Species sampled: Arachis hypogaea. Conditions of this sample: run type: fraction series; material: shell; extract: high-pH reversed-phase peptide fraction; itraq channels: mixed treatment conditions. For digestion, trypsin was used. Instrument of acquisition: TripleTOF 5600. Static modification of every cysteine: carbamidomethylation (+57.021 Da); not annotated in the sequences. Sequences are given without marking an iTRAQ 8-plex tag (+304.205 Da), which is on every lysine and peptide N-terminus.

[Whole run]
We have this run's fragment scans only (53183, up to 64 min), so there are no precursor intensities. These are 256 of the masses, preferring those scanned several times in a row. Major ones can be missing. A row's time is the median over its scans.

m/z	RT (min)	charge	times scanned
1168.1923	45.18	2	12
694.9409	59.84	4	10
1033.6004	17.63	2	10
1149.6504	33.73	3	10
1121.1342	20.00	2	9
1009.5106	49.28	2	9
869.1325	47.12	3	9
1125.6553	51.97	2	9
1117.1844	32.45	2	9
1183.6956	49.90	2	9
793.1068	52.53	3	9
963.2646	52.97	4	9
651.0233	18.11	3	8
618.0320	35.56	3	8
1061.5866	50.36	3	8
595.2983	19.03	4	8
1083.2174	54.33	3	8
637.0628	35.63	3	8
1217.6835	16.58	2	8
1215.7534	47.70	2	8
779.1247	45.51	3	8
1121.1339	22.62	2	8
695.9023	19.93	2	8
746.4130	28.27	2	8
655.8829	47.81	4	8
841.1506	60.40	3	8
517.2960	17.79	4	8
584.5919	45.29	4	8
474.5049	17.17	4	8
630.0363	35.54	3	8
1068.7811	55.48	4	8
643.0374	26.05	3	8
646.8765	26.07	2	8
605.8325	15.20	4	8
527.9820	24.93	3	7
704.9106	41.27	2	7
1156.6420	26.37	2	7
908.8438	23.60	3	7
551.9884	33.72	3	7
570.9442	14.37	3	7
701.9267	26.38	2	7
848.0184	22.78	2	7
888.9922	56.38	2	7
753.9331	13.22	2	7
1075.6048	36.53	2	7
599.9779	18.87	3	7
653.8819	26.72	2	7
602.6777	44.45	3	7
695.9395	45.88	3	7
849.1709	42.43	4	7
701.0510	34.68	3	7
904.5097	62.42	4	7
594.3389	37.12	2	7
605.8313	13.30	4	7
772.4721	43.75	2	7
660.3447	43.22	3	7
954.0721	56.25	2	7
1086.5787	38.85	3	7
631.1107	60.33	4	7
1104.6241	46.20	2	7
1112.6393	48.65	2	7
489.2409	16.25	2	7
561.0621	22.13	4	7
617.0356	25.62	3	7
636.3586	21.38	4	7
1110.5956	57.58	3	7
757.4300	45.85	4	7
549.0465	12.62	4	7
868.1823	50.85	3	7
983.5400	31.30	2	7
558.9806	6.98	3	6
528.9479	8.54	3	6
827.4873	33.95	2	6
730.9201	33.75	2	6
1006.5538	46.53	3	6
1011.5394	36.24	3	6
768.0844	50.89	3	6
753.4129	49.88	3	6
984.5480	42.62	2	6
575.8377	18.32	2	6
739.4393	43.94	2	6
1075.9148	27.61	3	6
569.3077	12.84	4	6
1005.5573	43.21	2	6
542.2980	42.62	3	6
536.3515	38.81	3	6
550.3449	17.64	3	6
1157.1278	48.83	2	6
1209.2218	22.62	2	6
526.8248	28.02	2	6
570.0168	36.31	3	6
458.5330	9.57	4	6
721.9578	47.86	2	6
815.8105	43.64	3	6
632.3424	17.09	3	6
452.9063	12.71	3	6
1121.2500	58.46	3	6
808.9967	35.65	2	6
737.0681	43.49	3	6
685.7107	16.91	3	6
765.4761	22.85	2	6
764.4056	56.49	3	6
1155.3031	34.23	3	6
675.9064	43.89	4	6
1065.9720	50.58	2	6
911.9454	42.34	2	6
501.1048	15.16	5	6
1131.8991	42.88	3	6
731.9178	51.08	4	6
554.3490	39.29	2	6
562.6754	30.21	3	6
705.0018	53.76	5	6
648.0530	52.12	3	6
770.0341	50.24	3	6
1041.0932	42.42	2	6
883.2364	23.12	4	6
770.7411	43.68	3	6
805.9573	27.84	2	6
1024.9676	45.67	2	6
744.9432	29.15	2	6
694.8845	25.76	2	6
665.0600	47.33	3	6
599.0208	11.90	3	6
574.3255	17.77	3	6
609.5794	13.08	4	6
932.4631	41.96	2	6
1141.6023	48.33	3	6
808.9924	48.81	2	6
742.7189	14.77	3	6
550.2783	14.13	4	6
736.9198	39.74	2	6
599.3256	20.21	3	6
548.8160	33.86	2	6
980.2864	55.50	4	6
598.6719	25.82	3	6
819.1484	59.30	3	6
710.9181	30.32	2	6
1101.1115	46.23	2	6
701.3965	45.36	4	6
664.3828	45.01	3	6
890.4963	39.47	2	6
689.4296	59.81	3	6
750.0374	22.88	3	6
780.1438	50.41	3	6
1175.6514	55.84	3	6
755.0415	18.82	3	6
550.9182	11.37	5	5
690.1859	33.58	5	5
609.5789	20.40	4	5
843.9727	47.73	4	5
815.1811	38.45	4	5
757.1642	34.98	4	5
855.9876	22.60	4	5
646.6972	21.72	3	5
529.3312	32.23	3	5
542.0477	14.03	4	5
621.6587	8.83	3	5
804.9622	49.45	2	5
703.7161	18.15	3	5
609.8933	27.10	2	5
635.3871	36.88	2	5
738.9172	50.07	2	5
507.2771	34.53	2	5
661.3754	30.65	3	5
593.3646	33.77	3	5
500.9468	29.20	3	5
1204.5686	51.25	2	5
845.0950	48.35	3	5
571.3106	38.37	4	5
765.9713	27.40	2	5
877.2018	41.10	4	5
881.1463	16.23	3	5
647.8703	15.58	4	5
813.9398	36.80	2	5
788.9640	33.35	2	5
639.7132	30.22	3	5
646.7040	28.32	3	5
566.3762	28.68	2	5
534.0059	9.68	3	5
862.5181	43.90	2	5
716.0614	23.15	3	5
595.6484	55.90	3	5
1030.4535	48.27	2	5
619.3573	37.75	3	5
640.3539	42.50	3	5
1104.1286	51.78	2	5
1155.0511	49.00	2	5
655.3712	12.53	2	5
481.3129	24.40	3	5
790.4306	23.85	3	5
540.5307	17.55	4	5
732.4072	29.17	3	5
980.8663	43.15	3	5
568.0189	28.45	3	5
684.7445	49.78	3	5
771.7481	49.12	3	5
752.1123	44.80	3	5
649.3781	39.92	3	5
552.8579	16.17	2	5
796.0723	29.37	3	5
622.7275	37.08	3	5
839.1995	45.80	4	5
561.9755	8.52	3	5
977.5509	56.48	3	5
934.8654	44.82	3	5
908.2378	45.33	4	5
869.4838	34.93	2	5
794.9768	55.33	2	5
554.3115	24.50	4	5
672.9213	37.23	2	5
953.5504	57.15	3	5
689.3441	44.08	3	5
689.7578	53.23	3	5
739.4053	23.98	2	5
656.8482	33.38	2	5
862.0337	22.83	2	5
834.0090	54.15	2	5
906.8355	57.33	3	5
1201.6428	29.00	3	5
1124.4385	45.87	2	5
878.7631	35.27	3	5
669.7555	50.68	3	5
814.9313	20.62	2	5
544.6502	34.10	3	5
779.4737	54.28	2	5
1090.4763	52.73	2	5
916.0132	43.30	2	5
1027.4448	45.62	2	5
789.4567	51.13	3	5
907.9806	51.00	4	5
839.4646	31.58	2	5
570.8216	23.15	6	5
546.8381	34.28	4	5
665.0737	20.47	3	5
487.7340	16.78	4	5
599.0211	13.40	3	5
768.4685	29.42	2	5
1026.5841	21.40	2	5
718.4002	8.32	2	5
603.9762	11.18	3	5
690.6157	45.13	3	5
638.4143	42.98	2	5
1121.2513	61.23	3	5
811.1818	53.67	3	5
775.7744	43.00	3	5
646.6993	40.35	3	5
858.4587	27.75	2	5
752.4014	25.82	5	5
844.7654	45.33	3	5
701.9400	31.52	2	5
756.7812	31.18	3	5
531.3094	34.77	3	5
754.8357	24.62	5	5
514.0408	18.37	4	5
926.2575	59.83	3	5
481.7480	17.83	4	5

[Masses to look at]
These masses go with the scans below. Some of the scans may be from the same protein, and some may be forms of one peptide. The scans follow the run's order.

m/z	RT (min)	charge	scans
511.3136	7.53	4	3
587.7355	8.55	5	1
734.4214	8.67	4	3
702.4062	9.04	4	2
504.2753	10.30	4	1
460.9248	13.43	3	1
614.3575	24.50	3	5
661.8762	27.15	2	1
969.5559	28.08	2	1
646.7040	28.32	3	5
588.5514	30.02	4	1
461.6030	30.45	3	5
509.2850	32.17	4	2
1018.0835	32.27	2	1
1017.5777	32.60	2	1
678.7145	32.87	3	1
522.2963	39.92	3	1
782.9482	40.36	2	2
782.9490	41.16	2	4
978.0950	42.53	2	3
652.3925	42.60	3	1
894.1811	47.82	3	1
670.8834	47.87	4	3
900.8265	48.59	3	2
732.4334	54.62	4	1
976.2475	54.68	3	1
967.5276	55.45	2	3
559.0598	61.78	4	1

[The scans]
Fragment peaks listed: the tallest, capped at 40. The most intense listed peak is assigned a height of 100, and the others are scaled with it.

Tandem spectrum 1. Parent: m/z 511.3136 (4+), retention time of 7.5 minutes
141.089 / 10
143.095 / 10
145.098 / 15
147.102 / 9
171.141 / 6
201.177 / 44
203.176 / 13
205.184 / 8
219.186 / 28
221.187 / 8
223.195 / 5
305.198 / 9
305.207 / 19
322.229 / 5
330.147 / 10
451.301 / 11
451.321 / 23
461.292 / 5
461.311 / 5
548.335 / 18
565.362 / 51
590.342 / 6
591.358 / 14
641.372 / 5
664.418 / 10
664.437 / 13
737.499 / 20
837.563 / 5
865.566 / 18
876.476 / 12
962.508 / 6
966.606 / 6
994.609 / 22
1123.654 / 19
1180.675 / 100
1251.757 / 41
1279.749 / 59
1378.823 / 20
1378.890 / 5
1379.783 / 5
Assigned peaks: 451.321 y1 +K; 565.362 y2 +N; 664.437 y3 +V; 737.499 b1 +K; 865.566 b2 +Q; 994.609 b3 +E; 1123.654 b4 +E; 1180.675 b5 +G; 1279.749 b6 +V; 1378.823 b7 +V; 548.335 y2-NH3; 837.563 a2; 966.606 a3; 1251.757 a6
Assignment: KQEEGVVVNK
Posterior probability: 99%
Not ruled out: none close

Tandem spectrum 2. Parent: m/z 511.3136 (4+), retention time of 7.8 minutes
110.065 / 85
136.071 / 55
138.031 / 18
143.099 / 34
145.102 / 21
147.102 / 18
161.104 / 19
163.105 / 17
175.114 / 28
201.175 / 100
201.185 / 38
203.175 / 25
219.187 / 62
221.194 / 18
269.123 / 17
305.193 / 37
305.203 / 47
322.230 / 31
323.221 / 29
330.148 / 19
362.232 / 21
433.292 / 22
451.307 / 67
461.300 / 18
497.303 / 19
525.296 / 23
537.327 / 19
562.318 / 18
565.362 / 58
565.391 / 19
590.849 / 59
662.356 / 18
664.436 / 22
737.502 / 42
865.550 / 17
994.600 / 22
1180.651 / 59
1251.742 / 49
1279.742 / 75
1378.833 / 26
The same precursor as scan 1 and at about the same time. Shared peaks include that scan's b1, b3, b6, b7, y2 and y3.
Assigned peaks: 565.362 y2 +NK; 664.436 y3 +V; 737.502 b1 +K; 433.292 b2++ +Q; 994.600 b3 +E; 590.849 b5++ +EG; 1279.742 b6 +V; 1378.833 b7 +V
Assignment: KQEEGVVVNK
Posterior probability: 99%
Not ruled out: none close

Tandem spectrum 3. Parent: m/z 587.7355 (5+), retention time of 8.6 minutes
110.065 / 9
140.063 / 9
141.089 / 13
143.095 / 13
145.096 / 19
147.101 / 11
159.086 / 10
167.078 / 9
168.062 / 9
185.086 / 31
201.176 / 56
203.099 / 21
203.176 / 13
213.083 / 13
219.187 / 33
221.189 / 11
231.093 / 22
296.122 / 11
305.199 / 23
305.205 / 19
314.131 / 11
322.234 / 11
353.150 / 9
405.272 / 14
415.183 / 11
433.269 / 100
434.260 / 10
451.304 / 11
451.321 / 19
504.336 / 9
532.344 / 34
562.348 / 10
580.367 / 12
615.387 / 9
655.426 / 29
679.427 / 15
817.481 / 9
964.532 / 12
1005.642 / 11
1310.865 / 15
Assigned peaks: 451.321 y1 +K; 580.367 y2 +E; 679.427 y3 +V; 655.426 y6++ +PTK; 433.269 b1 +Q; 532.344 b2 +V; 964.532 b6; 562.348 y2-H2O; 615.387 b3-H2O; 817.481 b5-H2O; 405.272 a1
Assignment: QVTTTETETTQTPTKVEK
Posterior probability: 90%
Not ruled out: none close

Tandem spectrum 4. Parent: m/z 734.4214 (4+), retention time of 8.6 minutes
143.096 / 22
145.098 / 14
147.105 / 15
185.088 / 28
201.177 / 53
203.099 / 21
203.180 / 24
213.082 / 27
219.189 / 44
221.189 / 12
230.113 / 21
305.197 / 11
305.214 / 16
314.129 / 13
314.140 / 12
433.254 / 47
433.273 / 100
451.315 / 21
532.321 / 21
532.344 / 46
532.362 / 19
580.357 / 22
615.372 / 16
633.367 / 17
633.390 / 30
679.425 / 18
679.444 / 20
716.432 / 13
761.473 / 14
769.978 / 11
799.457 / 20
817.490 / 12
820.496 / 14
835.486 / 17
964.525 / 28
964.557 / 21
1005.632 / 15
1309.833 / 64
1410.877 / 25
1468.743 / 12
The same neutral mass as scan 3, at another charge and at about the same time. The peaks in common include that scan's b1, b2, b6, y1, y2 and y3.
Assigned peaks: 451.315 y1 +K; 580.357 y2 +E; 679.425 y3 +V; 1309.833 y6 +PTK; 1410.877 y7 +T; 769.978 y8++ +Q; 820.496 y9++ +T; 433.273 b1 +Q; 532.344 b2 +V; 633.390 b3 +T; 835.486 b5 +TT; 964.525 b6 +E; 761.473 y8-NH3++; 615.372 b3-H2O; 716.432 b4-H2O; 230.113 int TQ; 305.214 whole tag
Assignment: QVTTTETETTQTPTKVEK
Posterior probability: 99%
Not ruled out: none close

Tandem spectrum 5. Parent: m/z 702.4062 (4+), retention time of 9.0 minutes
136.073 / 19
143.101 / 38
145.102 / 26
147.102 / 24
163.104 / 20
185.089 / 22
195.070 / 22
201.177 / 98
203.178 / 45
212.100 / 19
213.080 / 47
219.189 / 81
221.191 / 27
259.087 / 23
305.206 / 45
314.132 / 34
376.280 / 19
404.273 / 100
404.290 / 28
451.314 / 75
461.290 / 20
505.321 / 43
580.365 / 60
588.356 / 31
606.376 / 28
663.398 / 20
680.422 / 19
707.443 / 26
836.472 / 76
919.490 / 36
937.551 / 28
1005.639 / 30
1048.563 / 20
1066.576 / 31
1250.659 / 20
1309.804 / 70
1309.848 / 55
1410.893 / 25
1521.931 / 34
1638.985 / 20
Relative to scan 3, the neutral mass is about 128.05 Da lighter. The peaks in common include scan 3's y1 and y2. Shifted by that mass: that scan's b6 to 836.472 (b5 here).
Assigned peaks: 451.314 y1 +K; 580.365 y2 +E; 1309.848 y6; 1410.893 y7 +T; 404.273 b1 +V; 505.321 b2 +T; 606.376 b3 +T; 707.443 b4 +T; 836.472 b5 +E; 1066.576 b7 +TE; 1521.931 y8-NH3; 588.356 b3-H2O; 919.490 b6-H2O; 1048.563 b7-H2O; 1250.659 b9-H2O; 376.280 a1
Assignment: VTTTETETTQTPTKVEK
Posterior probability: 99%
Not ruled out: none close

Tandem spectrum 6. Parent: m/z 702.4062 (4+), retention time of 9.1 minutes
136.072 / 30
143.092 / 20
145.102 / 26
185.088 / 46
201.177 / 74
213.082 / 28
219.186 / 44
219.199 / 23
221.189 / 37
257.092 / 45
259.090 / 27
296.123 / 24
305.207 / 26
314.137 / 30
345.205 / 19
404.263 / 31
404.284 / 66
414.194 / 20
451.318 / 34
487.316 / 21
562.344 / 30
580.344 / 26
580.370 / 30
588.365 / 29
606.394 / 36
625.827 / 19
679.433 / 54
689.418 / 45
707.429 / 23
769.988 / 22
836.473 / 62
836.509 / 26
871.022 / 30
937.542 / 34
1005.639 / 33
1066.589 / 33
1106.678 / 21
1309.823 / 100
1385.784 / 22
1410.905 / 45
Same precursor as scan 5 and at about the same time. Shared peaks include scan 5's b1, b4, b5, y1, y2, y6 and y7.
Assigned peaks: 451.318 y1 +K; 580.370 y2 +E; 679.433 y3 +V; 1309.823 y6 +PTK; 1410.905 y7 +T; 769.988 y8++ +Q; 871.022 y10++ +TT; 404.284 b1 +V; 707.429 b4 +TTT; 836.473 b5 +E; 562.344 y2-H2O; 487.316 b2-H2O; 588.365 b3-H2O; 689.418 b4-H2O
Assignment: VTTTETETTQTPTKVEK
Posterior probability: 99%
Not ruled out: none close

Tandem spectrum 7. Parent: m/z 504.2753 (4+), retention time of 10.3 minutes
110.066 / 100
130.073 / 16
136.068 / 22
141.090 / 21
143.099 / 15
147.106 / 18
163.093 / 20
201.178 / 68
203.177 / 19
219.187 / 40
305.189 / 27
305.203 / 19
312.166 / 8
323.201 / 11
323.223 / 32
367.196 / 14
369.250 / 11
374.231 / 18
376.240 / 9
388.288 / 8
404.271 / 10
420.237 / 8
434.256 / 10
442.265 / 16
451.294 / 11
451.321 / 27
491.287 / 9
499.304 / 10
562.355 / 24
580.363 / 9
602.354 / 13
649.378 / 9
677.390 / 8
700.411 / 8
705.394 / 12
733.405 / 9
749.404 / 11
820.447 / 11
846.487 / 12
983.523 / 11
Assigned peaks: 451.321 y1 +K; 442.265 b1 +H; 733.405 b4 +GYA; 367.196 b4++; 846.487 b5 +I; 983.523 b6 +H; 749.404 y10-H2O++; 705.394 a4
Assignment: HGYAIHMYTANK
Posterior probability: 65%
Not ruled out: another sequence or form [35%]

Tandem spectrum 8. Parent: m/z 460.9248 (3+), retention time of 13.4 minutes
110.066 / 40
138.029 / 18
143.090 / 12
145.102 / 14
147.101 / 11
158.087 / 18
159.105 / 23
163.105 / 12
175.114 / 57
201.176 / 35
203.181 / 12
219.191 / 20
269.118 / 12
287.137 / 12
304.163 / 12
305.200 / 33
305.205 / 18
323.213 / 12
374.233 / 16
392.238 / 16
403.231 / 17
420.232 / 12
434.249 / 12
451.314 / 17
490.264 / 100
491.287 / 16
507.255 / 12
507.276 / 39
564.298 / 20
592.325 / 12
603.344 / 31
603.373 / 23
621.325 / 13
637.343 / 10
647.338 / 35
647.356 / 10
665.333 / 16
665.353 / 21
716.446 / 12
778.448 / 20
Assigned peaks: 304.163 y2 +ER; 403.231 y3 +V; 490.264 y4 +S; 603.344 y5 +I; 392.238 b1 +S; 507.276 b2 +D; 564.298 b3 +G; 665.333 b4 +T; 287.137 y2-NH3; 647.338 b4-H2O
Assignment: SDGTLISVER
Posterior probability: 99%
Not ruled out: none close

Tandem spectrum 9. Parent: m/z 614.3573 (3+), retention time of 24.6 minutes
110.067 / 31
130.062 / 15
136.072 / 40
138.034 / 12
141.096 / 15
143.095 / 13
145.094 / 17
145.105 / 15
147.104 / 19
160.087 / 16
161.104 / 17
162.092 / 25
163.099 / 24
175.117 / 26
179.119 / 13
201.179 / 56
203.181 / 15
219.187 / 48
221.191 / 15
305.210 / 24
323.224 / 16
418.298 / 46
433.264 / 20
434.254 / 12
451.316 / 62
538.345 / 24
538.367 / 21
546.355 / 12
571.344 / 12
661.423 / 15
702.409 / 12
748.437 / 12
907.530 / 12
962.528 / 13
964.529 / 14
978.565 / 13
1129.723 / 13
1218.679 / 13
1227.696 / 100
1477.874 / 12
Assigned peaks: 451.316 y1 +K; 538.345 y2 +S; 418.298 b1 +I; 748.437 y4-NH3; 305.210 whole tag
Assignment: IIEESEANLSK
Posterior probability: 45%
Not ruled out: another sequence or form [55%]

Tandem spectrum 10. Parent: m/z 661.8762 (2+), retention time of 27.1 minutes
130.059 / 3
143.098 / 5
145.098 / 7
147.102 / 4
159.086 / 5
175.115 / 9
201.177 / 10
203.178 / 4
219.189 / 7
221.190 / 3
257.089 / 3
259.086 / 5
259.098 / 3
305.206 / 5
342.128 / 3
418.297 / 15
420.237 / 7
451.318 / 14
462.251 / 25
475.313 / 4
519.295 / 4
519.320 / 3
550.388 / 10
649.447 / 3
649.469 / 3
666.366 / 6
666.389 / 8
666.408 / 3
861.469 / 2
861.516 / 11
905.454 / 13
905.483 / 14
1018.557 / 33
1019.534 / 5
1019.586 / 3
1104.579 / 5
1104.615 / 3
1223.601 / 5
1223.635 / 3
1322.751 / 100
Assigned peaks: 462.251 y3 +WTR; 905.454 y8; 418.297 b1 +L; 475.313 b2 +G
Assignment: LGASLDWTR
Posterior probability: 90%
Not ruled out: none close

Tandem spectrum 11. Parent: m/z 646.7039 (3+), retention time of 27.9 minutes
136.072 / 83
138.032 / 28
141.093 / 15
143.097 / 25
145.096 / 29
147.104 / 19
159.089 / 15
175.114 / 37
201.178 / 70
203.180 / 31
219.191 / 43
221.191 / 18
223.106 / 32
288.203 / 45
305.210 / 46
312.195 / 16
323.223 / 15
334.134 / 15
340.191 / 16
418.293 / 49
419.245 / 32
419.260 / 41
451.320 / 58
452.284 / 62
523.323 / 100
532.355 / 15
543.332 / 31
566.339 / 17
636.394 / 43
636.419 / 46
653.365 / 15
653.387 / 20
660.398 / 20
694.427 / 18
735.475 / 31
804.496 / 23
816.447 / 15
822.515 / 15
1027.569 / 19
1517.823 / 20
Assigned peaks: 451.320 y1 +K; 566.339 y2 +D; 653.387 y3 +S; 452.284 b1 +F; 523.323 b2 +A; 636.394 b3 +L; 735.475 b4 +V; 822.515 b5 +S; 804.496 b5-H2O
Assignment: FALVSYTAQSDK
Posterior probability: 99%
Not ruled out: none close

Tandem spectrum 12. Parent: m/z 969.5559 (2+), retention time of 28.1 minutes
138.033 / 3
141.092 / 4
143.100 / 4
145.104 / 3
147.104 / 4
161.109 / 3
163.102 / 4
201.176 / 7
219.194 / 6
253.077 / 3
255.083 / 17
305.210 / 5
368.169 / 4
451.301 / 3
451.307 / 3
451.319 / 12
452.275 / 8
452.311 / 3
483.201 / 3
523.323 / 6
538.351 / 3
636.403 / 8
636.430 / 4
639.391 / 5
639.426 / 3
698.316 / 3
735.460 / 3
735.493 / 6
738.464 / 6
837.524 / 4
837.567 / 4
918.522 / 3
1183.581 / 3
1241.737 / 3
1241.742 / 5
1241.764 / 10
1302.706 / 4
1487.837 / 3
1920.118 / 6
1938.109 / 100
Same neutral mass as scan 11, at another charge and at about the same time. The peaks in common include scan 11's b1, b2, b3, b4 and y1.
Assigned peaks: 451.319 y1 +K; 1302.706 y9; 452.275 b1 +F; 523.323 b2 +A; 636.403 b3 +L; 735.460 b4 +V; 305.210 whole tag
Assignment: FALVSYTAQSDK
Posterior probability: 90%
Not ruled out: none close

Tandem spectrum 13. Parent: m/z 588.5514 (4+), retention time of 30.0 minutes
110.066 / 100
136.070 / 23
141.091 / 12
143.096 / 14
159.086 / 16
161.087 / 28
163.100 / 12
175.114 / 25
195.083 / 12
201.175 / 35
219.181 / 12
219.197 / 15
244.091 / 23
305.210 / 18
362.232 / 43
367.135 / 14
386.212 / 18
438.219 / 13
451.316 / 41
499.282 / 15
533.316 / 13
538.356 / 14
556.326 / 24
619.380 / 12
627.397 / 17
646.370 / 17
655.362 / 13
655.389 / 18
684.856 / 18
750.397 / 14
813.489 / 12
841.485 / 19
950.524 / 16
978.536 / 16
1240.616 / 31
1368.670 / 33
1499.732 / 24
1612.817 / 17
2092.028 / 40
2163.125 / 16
Assigned peaks: 362.232 b1 +G; 556.326 b3 +HG; 655.389 b4 +V; 841.485 b5 +W; 978.536 b6 +H; 1240.616 b8 +FD; 1368.670 b9 +Q; 684.856 b9++; 1499.732 b10 +M; 1612.817 b11 +L; 2092.028 b16; 627.397 a4
Assignment: GHGVWHFDQMLLHGDGVAA
Posterior probability: 90%
Not ruled out: none close

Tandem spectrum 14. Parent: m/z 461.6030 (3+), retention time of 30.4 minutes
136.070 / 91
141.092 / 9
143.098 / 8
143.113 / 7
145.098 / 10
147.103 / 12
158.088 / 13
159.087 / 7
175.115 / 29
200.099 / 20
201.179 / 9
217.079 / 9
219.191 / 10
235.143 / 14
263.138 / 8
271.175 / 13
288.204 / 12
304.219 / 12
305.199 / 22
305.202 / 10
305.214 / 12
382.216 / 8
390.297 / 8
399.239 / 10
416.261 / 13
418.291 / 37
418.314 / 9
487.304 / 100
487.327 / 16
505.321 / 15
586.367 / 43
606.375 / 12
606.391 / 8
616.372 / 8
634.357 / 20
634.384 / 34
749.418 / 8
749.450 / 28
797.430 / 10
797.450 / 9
Assigned peaks: 288.204 y2 +LR; 416.261 y3 +Q; 487.304 y4 +A; 586.367 y5 +V; 749.418 y6 +Y; 418.291 b1 +I; 505.321 b2 +S; 797.430 b4 +EY; 271.175 y2-NH3; 399.239 y3-NH3; 487.327 b2-H2O; 616.372 b3-H2O; 390.297 a1; 606.375 a3; 217.079 int SE; 235.143 int YV-CO; 263.138 int YV; 305.214 whole tag
Assignment: ISEYVAQLR
Posterior probability: 99%
Not ruled out: none close

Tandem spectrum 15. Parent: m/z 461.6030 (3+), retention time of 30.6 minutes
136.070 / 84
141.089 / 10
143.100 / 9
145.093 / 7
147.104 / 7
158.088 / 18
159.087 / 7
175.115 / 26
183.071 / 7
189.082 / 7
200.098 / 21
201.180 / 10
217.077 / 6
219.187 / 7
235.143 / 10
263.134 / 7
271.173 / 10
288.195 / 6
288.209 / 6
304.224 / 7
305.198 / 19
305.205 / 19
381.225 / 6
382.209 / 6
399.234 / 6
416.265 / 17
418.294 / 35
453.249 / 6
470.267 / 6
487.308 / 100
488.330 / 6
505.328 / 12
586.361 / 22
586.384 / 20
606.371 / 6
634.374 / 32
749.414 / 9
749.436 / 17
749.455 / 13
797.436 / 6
The same precursor as scan 14 and at about the same time. Shared peaks include scan 14's b1, b2, b4, y3, y4 and y5.
Assigned peaks: 416.265 y3 +QLR; 487.308 y4 +A; 586.361 y5 +V; 749.436 y6 +Y; 418.294 b1 +I; 505.328 b2 +S; 634.374 b3 +E; 797.436 b4 +Y; 271.173 y2-NH3; 399.234 y3-NH3; 470.267 y4-NH3; 606.371 a3
Assignment: ISEYVAQLR
Posterior probability: 99%
Not ruled out: none close

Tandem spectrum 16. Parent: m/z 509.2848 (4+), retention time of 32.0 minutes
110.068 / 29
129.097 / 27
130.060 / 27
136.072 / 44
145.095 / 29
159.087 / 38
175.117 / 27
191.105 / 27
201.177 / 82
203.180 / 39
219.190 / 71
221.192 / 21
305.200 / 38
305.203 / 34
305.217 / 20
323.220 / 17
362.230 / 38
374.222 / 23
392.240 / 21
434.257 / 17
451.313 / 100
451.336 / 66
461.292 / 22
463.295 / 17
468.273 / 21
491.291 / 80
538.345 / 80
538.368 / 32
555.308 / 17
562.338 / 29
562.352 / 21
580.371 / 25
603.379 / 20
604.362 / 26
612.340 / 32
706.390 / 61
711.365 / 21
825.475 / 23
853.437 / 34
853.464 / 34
Assigned peaks: 451.313 y1 +K; 538.345 y2 +S; 491.291 b1 +W; 562.338 b2 +A; 706.390 b4 +SG; 853.464 b5 +F; 463.295 a1; 305.217 whole tag
Assignment: WASGFISSNELSK
Posterior probability: 99%
Not ruled out: none close

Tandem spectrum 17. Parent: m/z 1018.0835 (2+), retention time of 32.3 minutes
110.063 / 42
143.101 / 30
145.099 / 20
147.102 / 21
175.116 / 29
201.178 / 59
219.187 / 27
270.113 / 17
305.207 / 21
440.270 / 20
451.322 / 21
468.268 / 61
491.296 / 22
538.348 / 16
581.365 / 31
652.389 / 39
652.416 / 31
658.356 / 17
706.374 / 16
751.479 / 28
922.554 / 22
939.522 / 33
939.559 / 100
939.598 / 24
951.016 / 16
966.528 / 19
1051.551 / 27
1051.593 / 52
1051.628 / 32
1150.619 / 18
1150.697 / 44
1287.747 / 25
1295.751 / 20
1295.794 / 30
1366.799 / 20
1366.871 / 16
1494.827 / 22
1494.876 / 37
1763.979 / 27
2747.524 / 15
Assigned peaks: 451.322 y1 +K; 538.348 y2 +S; 491.296 b1 +W; 706.374 b4 +ASG; 966.528 b6 +FI; 1051.551 y7-NH3
Assignment: WASGFISSNELSK as its M+1 isotope
Posterior probability: 70%
Not ruled out: WASGFISSN(deam)ELSK [5%]; YLM(ox)NRANRASSK [5%]; another sequence or form [20%]

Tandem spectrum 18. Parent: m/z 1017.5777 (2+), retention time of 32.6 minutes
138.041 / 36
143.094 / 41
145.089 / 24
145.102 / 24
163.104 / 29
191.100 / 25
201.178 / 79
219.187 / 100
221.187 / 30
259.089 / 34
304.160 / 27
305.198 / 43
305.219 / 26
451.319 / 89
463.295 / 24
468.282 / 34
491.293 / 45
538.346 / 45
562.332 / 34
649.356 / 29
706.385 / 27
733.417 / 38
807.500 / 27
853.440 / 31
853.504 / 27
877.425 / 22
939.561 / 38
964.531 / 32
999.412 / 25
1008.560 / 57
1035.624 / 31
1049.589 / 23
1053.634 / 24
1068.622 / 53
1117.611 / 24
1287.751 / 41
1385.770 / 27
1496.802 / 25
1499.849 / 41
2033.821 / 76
Same neutral mass as scan 16, at another charge. Shared peaks include that scan's b1, b2, b4, y1 and y2.
Assigned peaks: 451.319 y1 +K; 538.346 y2 +S; 1385.770 y10; 491.293 b1 +W; 562.332 b2 +A; 649.356 b3 +S; 706.385 b4 +G; 853.440 b5 +F; 964.531 y6-NH3; 463.295 a1; 1008.560 precursor-H2O++
Assignment: WASGFISSNELSK
Posterior probability: 99%
Not ruled out: none close

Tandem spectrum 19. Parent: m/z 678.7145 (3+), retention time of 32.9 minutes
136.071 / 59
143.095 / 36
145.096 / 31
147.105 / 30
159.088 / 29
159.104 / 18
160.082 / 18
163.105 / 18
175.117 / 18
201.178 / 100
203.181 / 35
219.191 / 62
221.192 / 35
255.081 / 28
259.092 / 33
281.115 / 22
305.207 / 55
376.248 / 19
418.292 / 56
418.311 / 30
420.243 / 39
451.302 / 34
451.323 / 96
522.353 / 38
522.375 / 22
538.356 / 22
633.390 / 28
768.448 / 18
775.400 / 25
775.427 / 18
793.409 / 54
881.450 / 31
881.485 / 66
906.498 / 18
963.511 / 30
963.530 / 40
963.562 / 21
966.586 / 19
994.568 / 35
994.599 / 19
Assigned peaks: 451.323 y1 +K; 538.356 y2 +S; 963.530 y6-H2O
Assignment: WASGFISSNELSK
Posterior probability: 60%
Not ruled out: another sequence or form [40%]

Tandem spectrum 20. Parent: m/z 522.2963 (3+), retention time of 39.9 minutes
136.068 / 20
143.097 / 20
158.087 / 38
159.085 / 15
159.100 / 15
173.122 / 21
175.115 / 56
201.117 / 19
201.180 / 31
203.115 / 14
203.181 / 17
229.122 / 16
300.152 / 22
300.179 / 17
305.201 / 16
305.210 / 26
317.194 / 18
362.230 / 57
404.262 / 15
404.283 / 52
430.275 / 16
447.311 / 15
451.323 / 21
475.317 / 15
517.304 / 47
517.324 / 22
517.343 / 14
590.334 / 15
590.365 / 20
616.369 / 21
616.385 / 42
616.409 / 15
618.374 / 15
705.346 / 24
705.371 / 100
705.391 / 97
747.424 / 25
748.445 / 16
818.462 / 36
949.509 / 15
Assigned peaks: 317.194 y3 +AAR; 159.100 y3++; 430.275 y4 +L; 517.304 y5 +S; 616.385 y6 +V; 747.424 y7 +M; 362.230 b1 +G; 475.317 b2 +I; 590.334 b3 +D; 705.371 b4 +D; 818.462 b5 +I; 949.509 b6 +M; 300.179 y6-NH3++; 305.210 whole tag
Assignment: GIDDIMVSLAAR
Posterior probability: 99%
Not ruled out: none close

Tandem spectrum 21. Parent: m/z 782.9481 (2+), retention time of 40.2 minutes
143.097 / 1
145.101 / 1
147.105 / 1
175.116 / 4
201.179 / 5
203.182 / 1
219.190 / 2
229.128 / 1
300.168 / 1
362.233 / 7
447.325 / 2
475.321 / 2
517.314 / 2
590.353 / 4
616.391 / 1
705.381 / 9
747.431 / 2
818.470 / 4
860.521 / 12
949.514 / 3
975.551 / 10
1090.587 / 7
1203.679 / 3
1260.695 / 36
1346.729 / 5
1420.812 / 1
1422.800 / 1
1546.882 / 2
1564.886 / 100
Same neutral mass as scan 20, at another charge and at about the same time. Shared peaks include scan 20's b1, b2, b4, b5, b6, y5, y6 and y7.
Assigned peaks: 175.116 y1 +R; 517.314 y5; 616.391 y6 +V; 747.431 y7 +M; 860.521 y8 +I; 975.551 y9 +D; 1090.587 y10 +D; 1203.679 y11 +I; 362.233 b1 +G; 475.321 b2 +I; 590.353 b3 +D; 705.381 b4 +D; 818.470 b5 +I; 949.514 b6 +M; 229.128 y2-NH3; 300.168 y3-NH3; 447.325 a2; 1564.886 precursor
Assignment: GIDDIMVSLAAR
Posterior probability: 99%
Not ruled out: none close

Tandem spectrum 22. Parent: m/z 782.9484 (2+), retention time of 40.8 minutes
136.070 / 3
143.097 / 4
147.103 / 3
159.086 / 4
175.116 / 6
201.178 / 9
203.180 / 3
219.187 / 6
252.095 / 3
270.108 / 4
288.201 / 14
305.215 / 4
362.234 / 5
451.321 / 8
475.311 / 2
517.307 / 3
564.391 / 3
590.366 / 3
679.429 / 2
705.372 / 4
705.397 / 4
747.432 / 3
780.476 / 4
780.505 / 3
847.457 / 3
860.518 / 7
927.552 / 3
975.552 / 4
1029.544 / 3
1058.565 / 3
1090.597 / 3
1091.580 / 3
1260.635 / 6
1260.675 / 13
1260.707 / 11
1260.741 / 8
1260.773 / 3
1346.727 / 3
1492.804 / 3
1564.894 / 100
Same precursor as scan 21. The peaks in common include scan 21's b1, b2, b4, y1, y5, y7 and y8.
Assigned peaks: 175.116 y1 +R; 517.307 y5; 747.432 y7 +MV; 860.518 y8 +I; 362.234 b1 +G; 475.311 b2 +I; 705.372 b4 +DD; 305.215 whole tag
Assignment: GIDDIMVSLAAR
Posterior probability: 90%
Not ruled out: none close

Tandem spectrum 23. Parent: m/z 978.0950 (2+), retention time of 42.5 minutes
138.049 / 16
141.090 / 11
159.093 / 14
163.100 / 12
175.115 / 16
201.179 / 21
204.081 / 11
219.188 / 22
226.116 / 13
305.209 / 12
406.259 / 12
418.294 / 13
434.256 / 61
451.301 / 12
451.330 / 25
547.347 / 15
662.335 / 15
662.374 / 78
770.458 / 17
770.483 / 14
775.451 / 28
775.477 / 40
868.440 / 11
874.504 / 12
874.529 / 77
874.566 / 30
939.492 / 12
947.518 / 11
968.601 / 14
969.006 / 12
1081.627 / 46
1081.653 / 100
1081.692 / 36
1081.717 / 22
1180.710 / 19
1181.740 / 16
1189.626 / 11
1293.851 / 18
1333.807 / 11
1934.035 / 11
Assigned peaks: 770.458 y7; 1081.627 y10 +PTL; 1180.710 y11 +V; 434.256 b1 +E; 547.347 b2 +L; 662.374 b3 +D; 775.451 b4 +L; 874.529 b5 +V; 406.259 a1
Assignment: ELDLVPTLPQVSLAR
Posterior probability: 90%
Not ruled out: none close

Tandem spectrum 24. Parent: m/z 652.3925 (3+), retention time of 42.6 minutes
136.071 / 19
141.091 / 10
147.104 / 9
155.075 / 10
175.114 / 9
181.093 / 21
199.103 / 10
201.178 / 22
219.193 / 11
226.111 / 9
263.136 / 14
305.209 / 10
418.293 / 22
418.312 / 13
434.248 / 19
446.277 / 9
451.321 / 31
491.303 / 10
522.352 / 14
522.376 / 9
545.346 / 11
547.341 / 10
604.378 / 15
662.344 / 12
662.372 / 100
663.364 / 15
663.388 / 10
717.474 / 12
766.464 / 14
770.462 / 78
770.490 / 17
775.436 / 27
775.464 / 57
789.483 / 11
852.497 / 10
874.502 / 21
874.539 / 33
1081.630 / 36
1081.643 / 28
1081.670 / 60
Same neutral mass as scan 23, in a different charge state and at about the same time. The peaks in common include that scan's b1, b2, b3, b4, y7 and y10.
Assigned peaks: 446.277 y4; 545.346 y5 +V; 770.462 y7 +PQ; 1081.630 y10 +PTL; 434.248 b1 +E; 547.341 b2 +L; 662.372 b3 +D; 775.436 b4 +L; 874.502 b5 +V
Assignment: ELDLVPTLPQVSLAR
Posterior probability: 99%
Not ruled out: none close

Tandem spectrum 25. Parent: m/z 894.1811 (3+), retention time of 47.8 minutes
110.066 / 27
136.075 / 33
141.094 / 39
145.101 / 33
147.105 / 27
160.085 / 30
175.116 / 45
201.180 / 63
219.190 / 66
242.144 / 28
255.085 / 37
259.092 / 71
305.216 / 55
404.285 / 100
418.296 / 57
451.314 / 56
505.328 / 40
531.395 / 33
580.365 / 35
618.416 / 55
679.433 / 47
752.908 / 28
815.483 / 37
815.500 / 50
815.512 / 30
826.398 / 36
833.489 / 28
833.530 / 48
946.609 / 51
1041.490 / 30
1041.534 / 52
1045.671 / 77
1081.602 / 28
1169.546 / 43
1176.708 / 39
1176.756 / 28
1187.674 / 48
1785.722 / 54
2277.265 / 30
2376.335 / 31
Assigned peaks: 451.314 y1 +K; 580.365 y2 +E; 679.433 y3 +V; 752.908 y10++; 2277.265 y17; 404.285 b1 +V; 505.328 b2 +T; 618.416 b3 +L; 946.609 b6 +QSI; 1045.671 b7 +V; 1176.708 b8 +M; 815.500 b5-H2O; 305.216 whole tag
Assignment: VTLQSIVMPLSEFDHVEK
Posterior probability: 99%
Not ruled out: none close

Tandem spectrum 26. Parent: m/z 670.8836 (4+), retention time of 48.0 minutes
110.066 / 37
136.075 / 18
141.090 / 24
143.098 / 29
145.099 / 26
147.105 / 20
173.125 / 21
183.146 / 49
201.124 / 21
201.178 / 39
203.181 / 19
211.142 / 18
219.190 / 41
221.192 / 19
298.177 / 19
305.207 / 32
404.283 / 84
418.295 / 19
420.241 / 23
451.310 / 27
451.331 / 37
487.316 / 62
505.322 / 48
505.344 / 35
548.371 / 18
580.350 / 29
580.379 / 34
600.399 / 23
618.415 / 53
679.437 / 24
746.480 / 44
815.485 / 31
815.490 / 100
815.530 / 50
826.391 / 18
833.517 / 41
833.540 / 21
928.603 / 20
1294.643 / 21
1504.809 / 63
Same neutral mass as scan 25, in a different charge state and at about the same time. The peaks in common include that scan's b1, b2, b3, y1 and y3.
Assigned peaks: 451.310 y1 +K; 580.350 y2 +E; 679.437 y3 +V; 1294.643 y8; 1504.809 y10 +PL; 404.283 b1 +V; 505.322 b2 +T; 618.415 b3 +L; 746.480 b4 +Q; 833.517 b5 +S; 487.316 b2-H2O; 600.399 b3-H2O; 815.490 b5-H2O; 201.124 int SI; 298.177 int PLS
Assignment: VTLQSIVMPLSEFDHVEK
Posterior probability: 99%
Not ruled out: none close

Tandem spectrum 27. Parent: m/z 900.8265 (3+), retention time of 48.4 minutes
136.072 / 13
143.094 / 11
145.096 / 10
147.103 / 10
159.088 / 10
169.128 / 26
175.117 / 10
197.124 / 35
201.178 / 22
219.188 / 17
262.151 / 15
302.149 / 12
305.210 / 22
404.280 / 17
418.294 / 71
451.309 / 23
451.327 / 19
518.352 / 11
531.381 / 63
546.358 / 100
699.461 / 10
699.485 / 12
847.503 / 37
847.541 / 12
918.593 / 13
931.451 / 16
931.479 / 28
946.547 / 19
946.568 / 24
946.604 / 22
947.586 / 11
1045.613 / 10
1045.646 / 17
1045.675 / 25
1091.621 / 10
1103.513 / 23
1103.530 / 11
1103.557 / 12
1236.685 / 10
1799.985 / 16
Assigned peaks: 175.117 y1 +R; 262.151 y2 +S; 931.451 y7; 1103.513 y9 +GD; 418.294 b1 +L; 546.358 b2 +Q; 847.503 b5 +PFG; 946.568 b6 +V; 1045.646 b7 +V; 518.352 a2; 302.149 int PFG
Assignment: LQPFGVVPVIQDGDYTLYESR
Posterior probability: 90%
Not ruled out: none close

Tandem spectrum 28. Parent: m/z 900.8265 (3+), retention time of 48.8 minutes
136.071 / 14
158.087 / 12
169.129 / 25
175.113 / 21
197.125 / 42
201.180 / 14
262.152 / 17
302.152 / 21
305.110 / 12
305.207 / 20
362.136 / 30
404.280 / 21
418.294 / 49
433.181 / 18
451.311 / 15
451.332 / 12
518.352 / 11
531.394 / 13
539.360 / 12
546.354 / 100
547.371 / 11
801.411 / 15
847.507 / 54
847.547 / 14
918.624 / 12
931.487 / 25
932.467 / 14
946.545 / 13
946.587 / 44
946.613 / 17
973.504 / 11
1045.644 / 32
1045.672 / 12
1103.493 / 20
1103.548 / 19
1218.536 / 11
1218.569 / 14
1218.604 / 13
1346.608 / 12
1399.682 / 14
Same precursor as scan 27 and at about the same time. Recurring here: scan 27's b1, b2, b5, b6, b7, y2 and y9.
Assigned peaks: 262.152 y2 +SR; 1103.493 y9; 1218.536 y10 +D; 1346.608 y11 +Q; 418.294 b1 +L; 546.354 b2 +Q; 847.507 b5 +PFG; 946.587 b6 +V; 1045.644 b7 +V; 518.352 a2; 302.152 int PFG
Assignment: LQPFGVVPVIQDGDYTLYESR
Posterior probability: 90%
Not ruled out: none close

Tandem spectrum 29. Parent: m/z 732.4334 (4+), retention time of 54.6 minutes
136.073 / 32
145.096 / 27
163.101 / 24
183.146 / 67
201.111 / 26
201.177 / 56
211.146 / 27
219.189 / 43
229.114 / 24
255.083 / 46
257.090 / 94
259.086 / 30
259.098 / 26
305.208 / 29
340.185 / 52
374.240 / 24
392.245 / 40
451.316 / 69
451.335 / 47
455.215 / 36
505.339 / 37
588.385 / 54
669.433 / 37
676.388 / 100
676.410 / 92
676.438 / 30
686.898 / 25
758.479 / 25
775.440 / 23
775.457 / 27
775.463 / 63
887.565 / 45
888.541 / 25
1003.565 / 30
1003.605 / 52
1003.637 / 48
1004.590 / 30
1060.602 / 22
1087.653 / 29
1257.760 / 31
Assigned peaks: 451.316 y1 +K; 588.385 y2 +H; 758.479 y4 +GL; 1087.653 y7 +SLE; 1257.760 y9 +GI; 686.898 y10++ +N(deam); 392.245 b1 +S; 676.388 b4 +LGN; 775.463 b5 +V; 888.541 b6 +I; 1003.565 b7 +D; 340.185 int PIE; 455.215 int DPIE
Assignment: SLGNVIDPIEVIN(deam)GISLEGLHK
Posterior probability: 90%
Not ruled out: none close

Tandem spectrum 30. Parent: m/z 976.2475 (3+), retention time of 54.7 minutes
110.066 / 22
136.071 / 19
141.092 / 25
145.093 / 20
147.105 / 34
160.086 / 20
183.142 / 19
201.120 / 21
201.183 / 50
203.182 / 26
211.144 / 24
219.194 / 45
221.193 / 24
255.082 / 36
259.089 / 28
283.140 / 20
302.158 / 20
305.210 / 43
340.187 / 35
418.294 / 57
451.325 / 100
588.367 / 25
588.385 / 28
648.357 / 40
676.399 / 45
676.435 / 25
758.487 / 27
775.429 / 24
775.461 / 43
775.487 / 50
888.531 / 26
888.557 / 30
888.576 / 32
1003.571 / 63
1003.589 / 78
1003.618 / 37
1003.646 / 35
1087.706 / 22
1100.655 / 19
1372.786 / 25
The same neutral mass as scan 29, in a different charge state and at about the same time. Recurring here: that scan's b4, b5, b6, b7, y1, y2 and y4.
Assigned peaks: 451.325 y1 +K; 588.385 y2 +H; 758.487 y4 +GL; 1372.786 y10; 676.399 b4; 775.461 b5 +V; 888.557 b6 +I; 1003.571 b7 +D; 1100.655 b8 +P; 340.187 int PIE
Assignment: SLGNVIDPIEVIN(deam)GISLEGLHK
Posterior probability: 70%
Not ruled out: another sequence or form [30%]

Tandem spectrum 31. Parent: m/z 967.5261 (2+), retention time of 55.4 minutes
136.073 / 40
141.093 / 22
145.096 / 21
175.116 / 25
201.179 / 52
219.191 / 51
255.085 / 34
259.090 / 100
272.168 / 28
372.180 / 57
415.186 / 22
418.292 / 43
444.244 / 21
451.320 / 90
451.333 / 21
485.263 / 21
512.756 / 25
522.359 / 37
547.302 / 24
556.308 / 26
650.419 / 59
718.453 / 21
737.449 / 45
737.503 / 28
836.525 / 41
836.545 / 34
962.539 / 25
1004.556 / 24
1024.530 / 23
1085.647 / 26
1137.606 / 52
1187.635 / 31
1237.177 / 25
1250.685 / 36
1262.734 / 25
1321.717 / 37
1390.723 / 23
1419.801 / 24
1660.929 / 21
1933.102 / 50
Assigned peaks: no ion series assigned
Assignment: unassigned

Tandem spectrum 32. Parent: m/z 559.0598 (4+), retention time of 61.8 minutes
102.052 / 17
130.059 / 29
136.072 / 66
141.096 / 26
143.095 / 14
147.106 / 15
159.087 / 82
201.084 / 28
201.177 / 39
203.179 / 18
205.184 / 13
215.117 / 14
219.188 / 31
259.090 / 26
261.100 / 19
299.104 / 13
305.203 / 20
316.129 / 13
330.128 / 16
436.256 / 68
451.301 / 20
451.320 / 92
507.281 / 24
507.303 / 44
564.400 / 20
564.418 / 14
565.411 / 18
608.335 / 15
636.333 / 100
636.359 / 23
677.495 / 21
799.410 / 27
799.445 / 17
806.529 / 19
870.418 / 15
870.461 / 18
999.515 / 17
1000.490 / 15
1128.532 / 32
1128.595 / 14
Assigned peaks: 451.320 y1 +K; 564.400 y2 +L; 677.495 y3 +L; 806.529 y4 +E; 799.445 y10++; 436.256 b1 +M; 507.281 b2 +A; 636.333 b3 +E; 799.410 b4 +Y; 870.418 b5 +A; 1128.532 b7 +EE; 608.335 a3; 330.128 int AEE
Assignment: MAEYAEELWELLK
Posterior probability: 99%
Not ruled out: none close

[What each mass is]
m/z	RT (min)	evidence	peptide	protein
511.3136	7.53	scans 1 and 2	KQEEGVVVNK	Ferredoxin--NADP reductase, chloroplastic (A0A445EUV7)
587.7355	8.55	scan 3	QVTTTETETTQTPTKVEK	Ferredoxin--NADP reductase, chloroplastic (A0A445EUV7)
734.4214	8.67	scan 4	QVTTTETETTQTPTKVEK	Ferredoxin--NADP reductase, chloroplastic (A0A445EUV7)
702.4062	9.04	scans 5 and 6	VTTTETETTQTPTKVEK	Ferredoxin--NADP reductase, chloroplastic (A0A445EUV7)
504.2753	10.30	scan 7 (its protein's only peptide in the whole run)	HGYAIHMYTANK (uncertain)	Homogentisate 1,2-dioxygenase (A0A445A3H1), if the peptide is right (rests on one peptide)
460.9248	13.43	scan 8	SDGTLISVER	glutamine--tRNA ligase (A0A444XUY1)
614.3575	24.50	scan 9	IIEESEANLSK (only a guess)	glutathione transferase (A0A444YEQ7), if the peptide is right
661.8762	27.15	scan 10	LGASLDWTR	Valine--tRNA ligase, mitochondrial (A0A445B1V1)
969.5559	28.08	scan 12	FALVSYTAQSDK	Valine--tRNA ligase, mitochondrial (A0A445B1V1)
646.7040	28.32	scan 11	FALVSYTAQSDK	Valine--tRNA ligase, mitochondrial (A0A445B1V1)
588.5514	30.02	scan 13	GHGVWHFDQMLLHGDGVAA	Ferritin (A0A445B886)
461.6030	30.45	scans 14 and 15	ISEYVAQLR	Ferritin (A0A445B886)
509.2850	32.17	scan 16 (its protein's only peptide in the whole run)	WASGFISSNELSK	UDP-glucose:glycoprotein glucosyltransferase (A0A445BA60) (rests on one peptide)
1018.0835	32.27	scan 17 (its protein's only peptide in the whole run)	WASGFISSNELSK as its M+1 isotope (uncertain)	UDP-glucose:glycoprotein glucosyltransferase (A0A445BA60), if the peptide is right (rests on one peptide)
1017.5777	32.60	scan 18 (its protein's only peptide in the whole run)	WASGFISSNELSK	UDP-glucose:glycoprotein glucosyltransferase (A0A445BA60) (rests on one peptide)
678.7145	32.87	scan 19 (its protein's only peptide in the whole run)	WASGFISSNELSK (uncertain)	UDP-glucose:glycoprotein glucosyltransferase (A0A445BA60), if the peptide is right (rests on one peptide)
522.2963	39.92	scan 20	GIDDIMVSLAAR	Ferredoxin--NADP reductase, chloroplastic (A0A445EUV7)
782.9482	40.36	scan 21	GIDDIMVSLAAR	Ferredoxin--NADP reductase, chloroplastic (A0A445EUV7)
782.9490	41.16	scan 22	GIDDIMVSLAAR	Ferredoxin--NADP reductase, chloroplastic (A0A445EUV7)
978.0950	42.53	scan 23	ELDLVPTLPQVSLAR	Ferritin (A0A445B886)
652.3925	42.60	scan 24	ELDLVPTLPQVSLAR	Ferritin (A0A445B886)
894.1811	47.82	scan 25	VTLQSIVMPLSEFDHVEK	Ferritin (A0A445B886)
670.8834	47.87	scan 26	VTLQSIVMPLSEFDHVEK	Ferritin (A0A445B886)
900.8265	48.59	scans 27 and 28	LQPFGVVPVIQDGDYTLYESR	glutathione transferase (A0A444YEQ7)
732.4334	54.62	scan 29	SLGNVIDPIEVIN(deam)GISLEGLHK	Valine--tRNA ligase, mitochondrial (A0A445B1V1)
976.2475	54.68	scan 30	SLGNVIDPIEVIN(deam)GISLEGLHK (uncertain)	Valine--tRNA ligase, mitochondrial (A0A445B1V1), if the peptide is right
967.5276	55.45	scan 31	unlabelled	-
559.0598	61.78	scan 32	MAEYAEELWELLK	Ferredoxin--NADP reductase, chloroplastic (A0A445EUV7)

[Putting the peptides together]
- Scans 1, 2, 3, 4, 5, 6, 20, 21, 22 and 32: 5 peptides of Ferredoxin--NADP reductase, chloroplastic (Ahy_A01g003976, A0A445EUV7). These scans cover residues 50-67, 71-80, 300-312 and 329-340 of its 363 residues.
- Scans 10, 11, 12 and 29: 3 peptides of Valine--tRNA ligase, mitochondrial (Ahy_A10g047195, A0A445B1V1). These scans cover residues 220-228, 652-673 and 710-721 of its 1047 residues. Scan 30 may belong here too.
- Scans 13, 14, 15, 23, 24, 25 and 26: 4 peptides of Ferritin (Ahy_A10g049929, A0A445B886). These scans cover residues 74-88, 169-186, 241-249 and 254-272 of its 272 residues.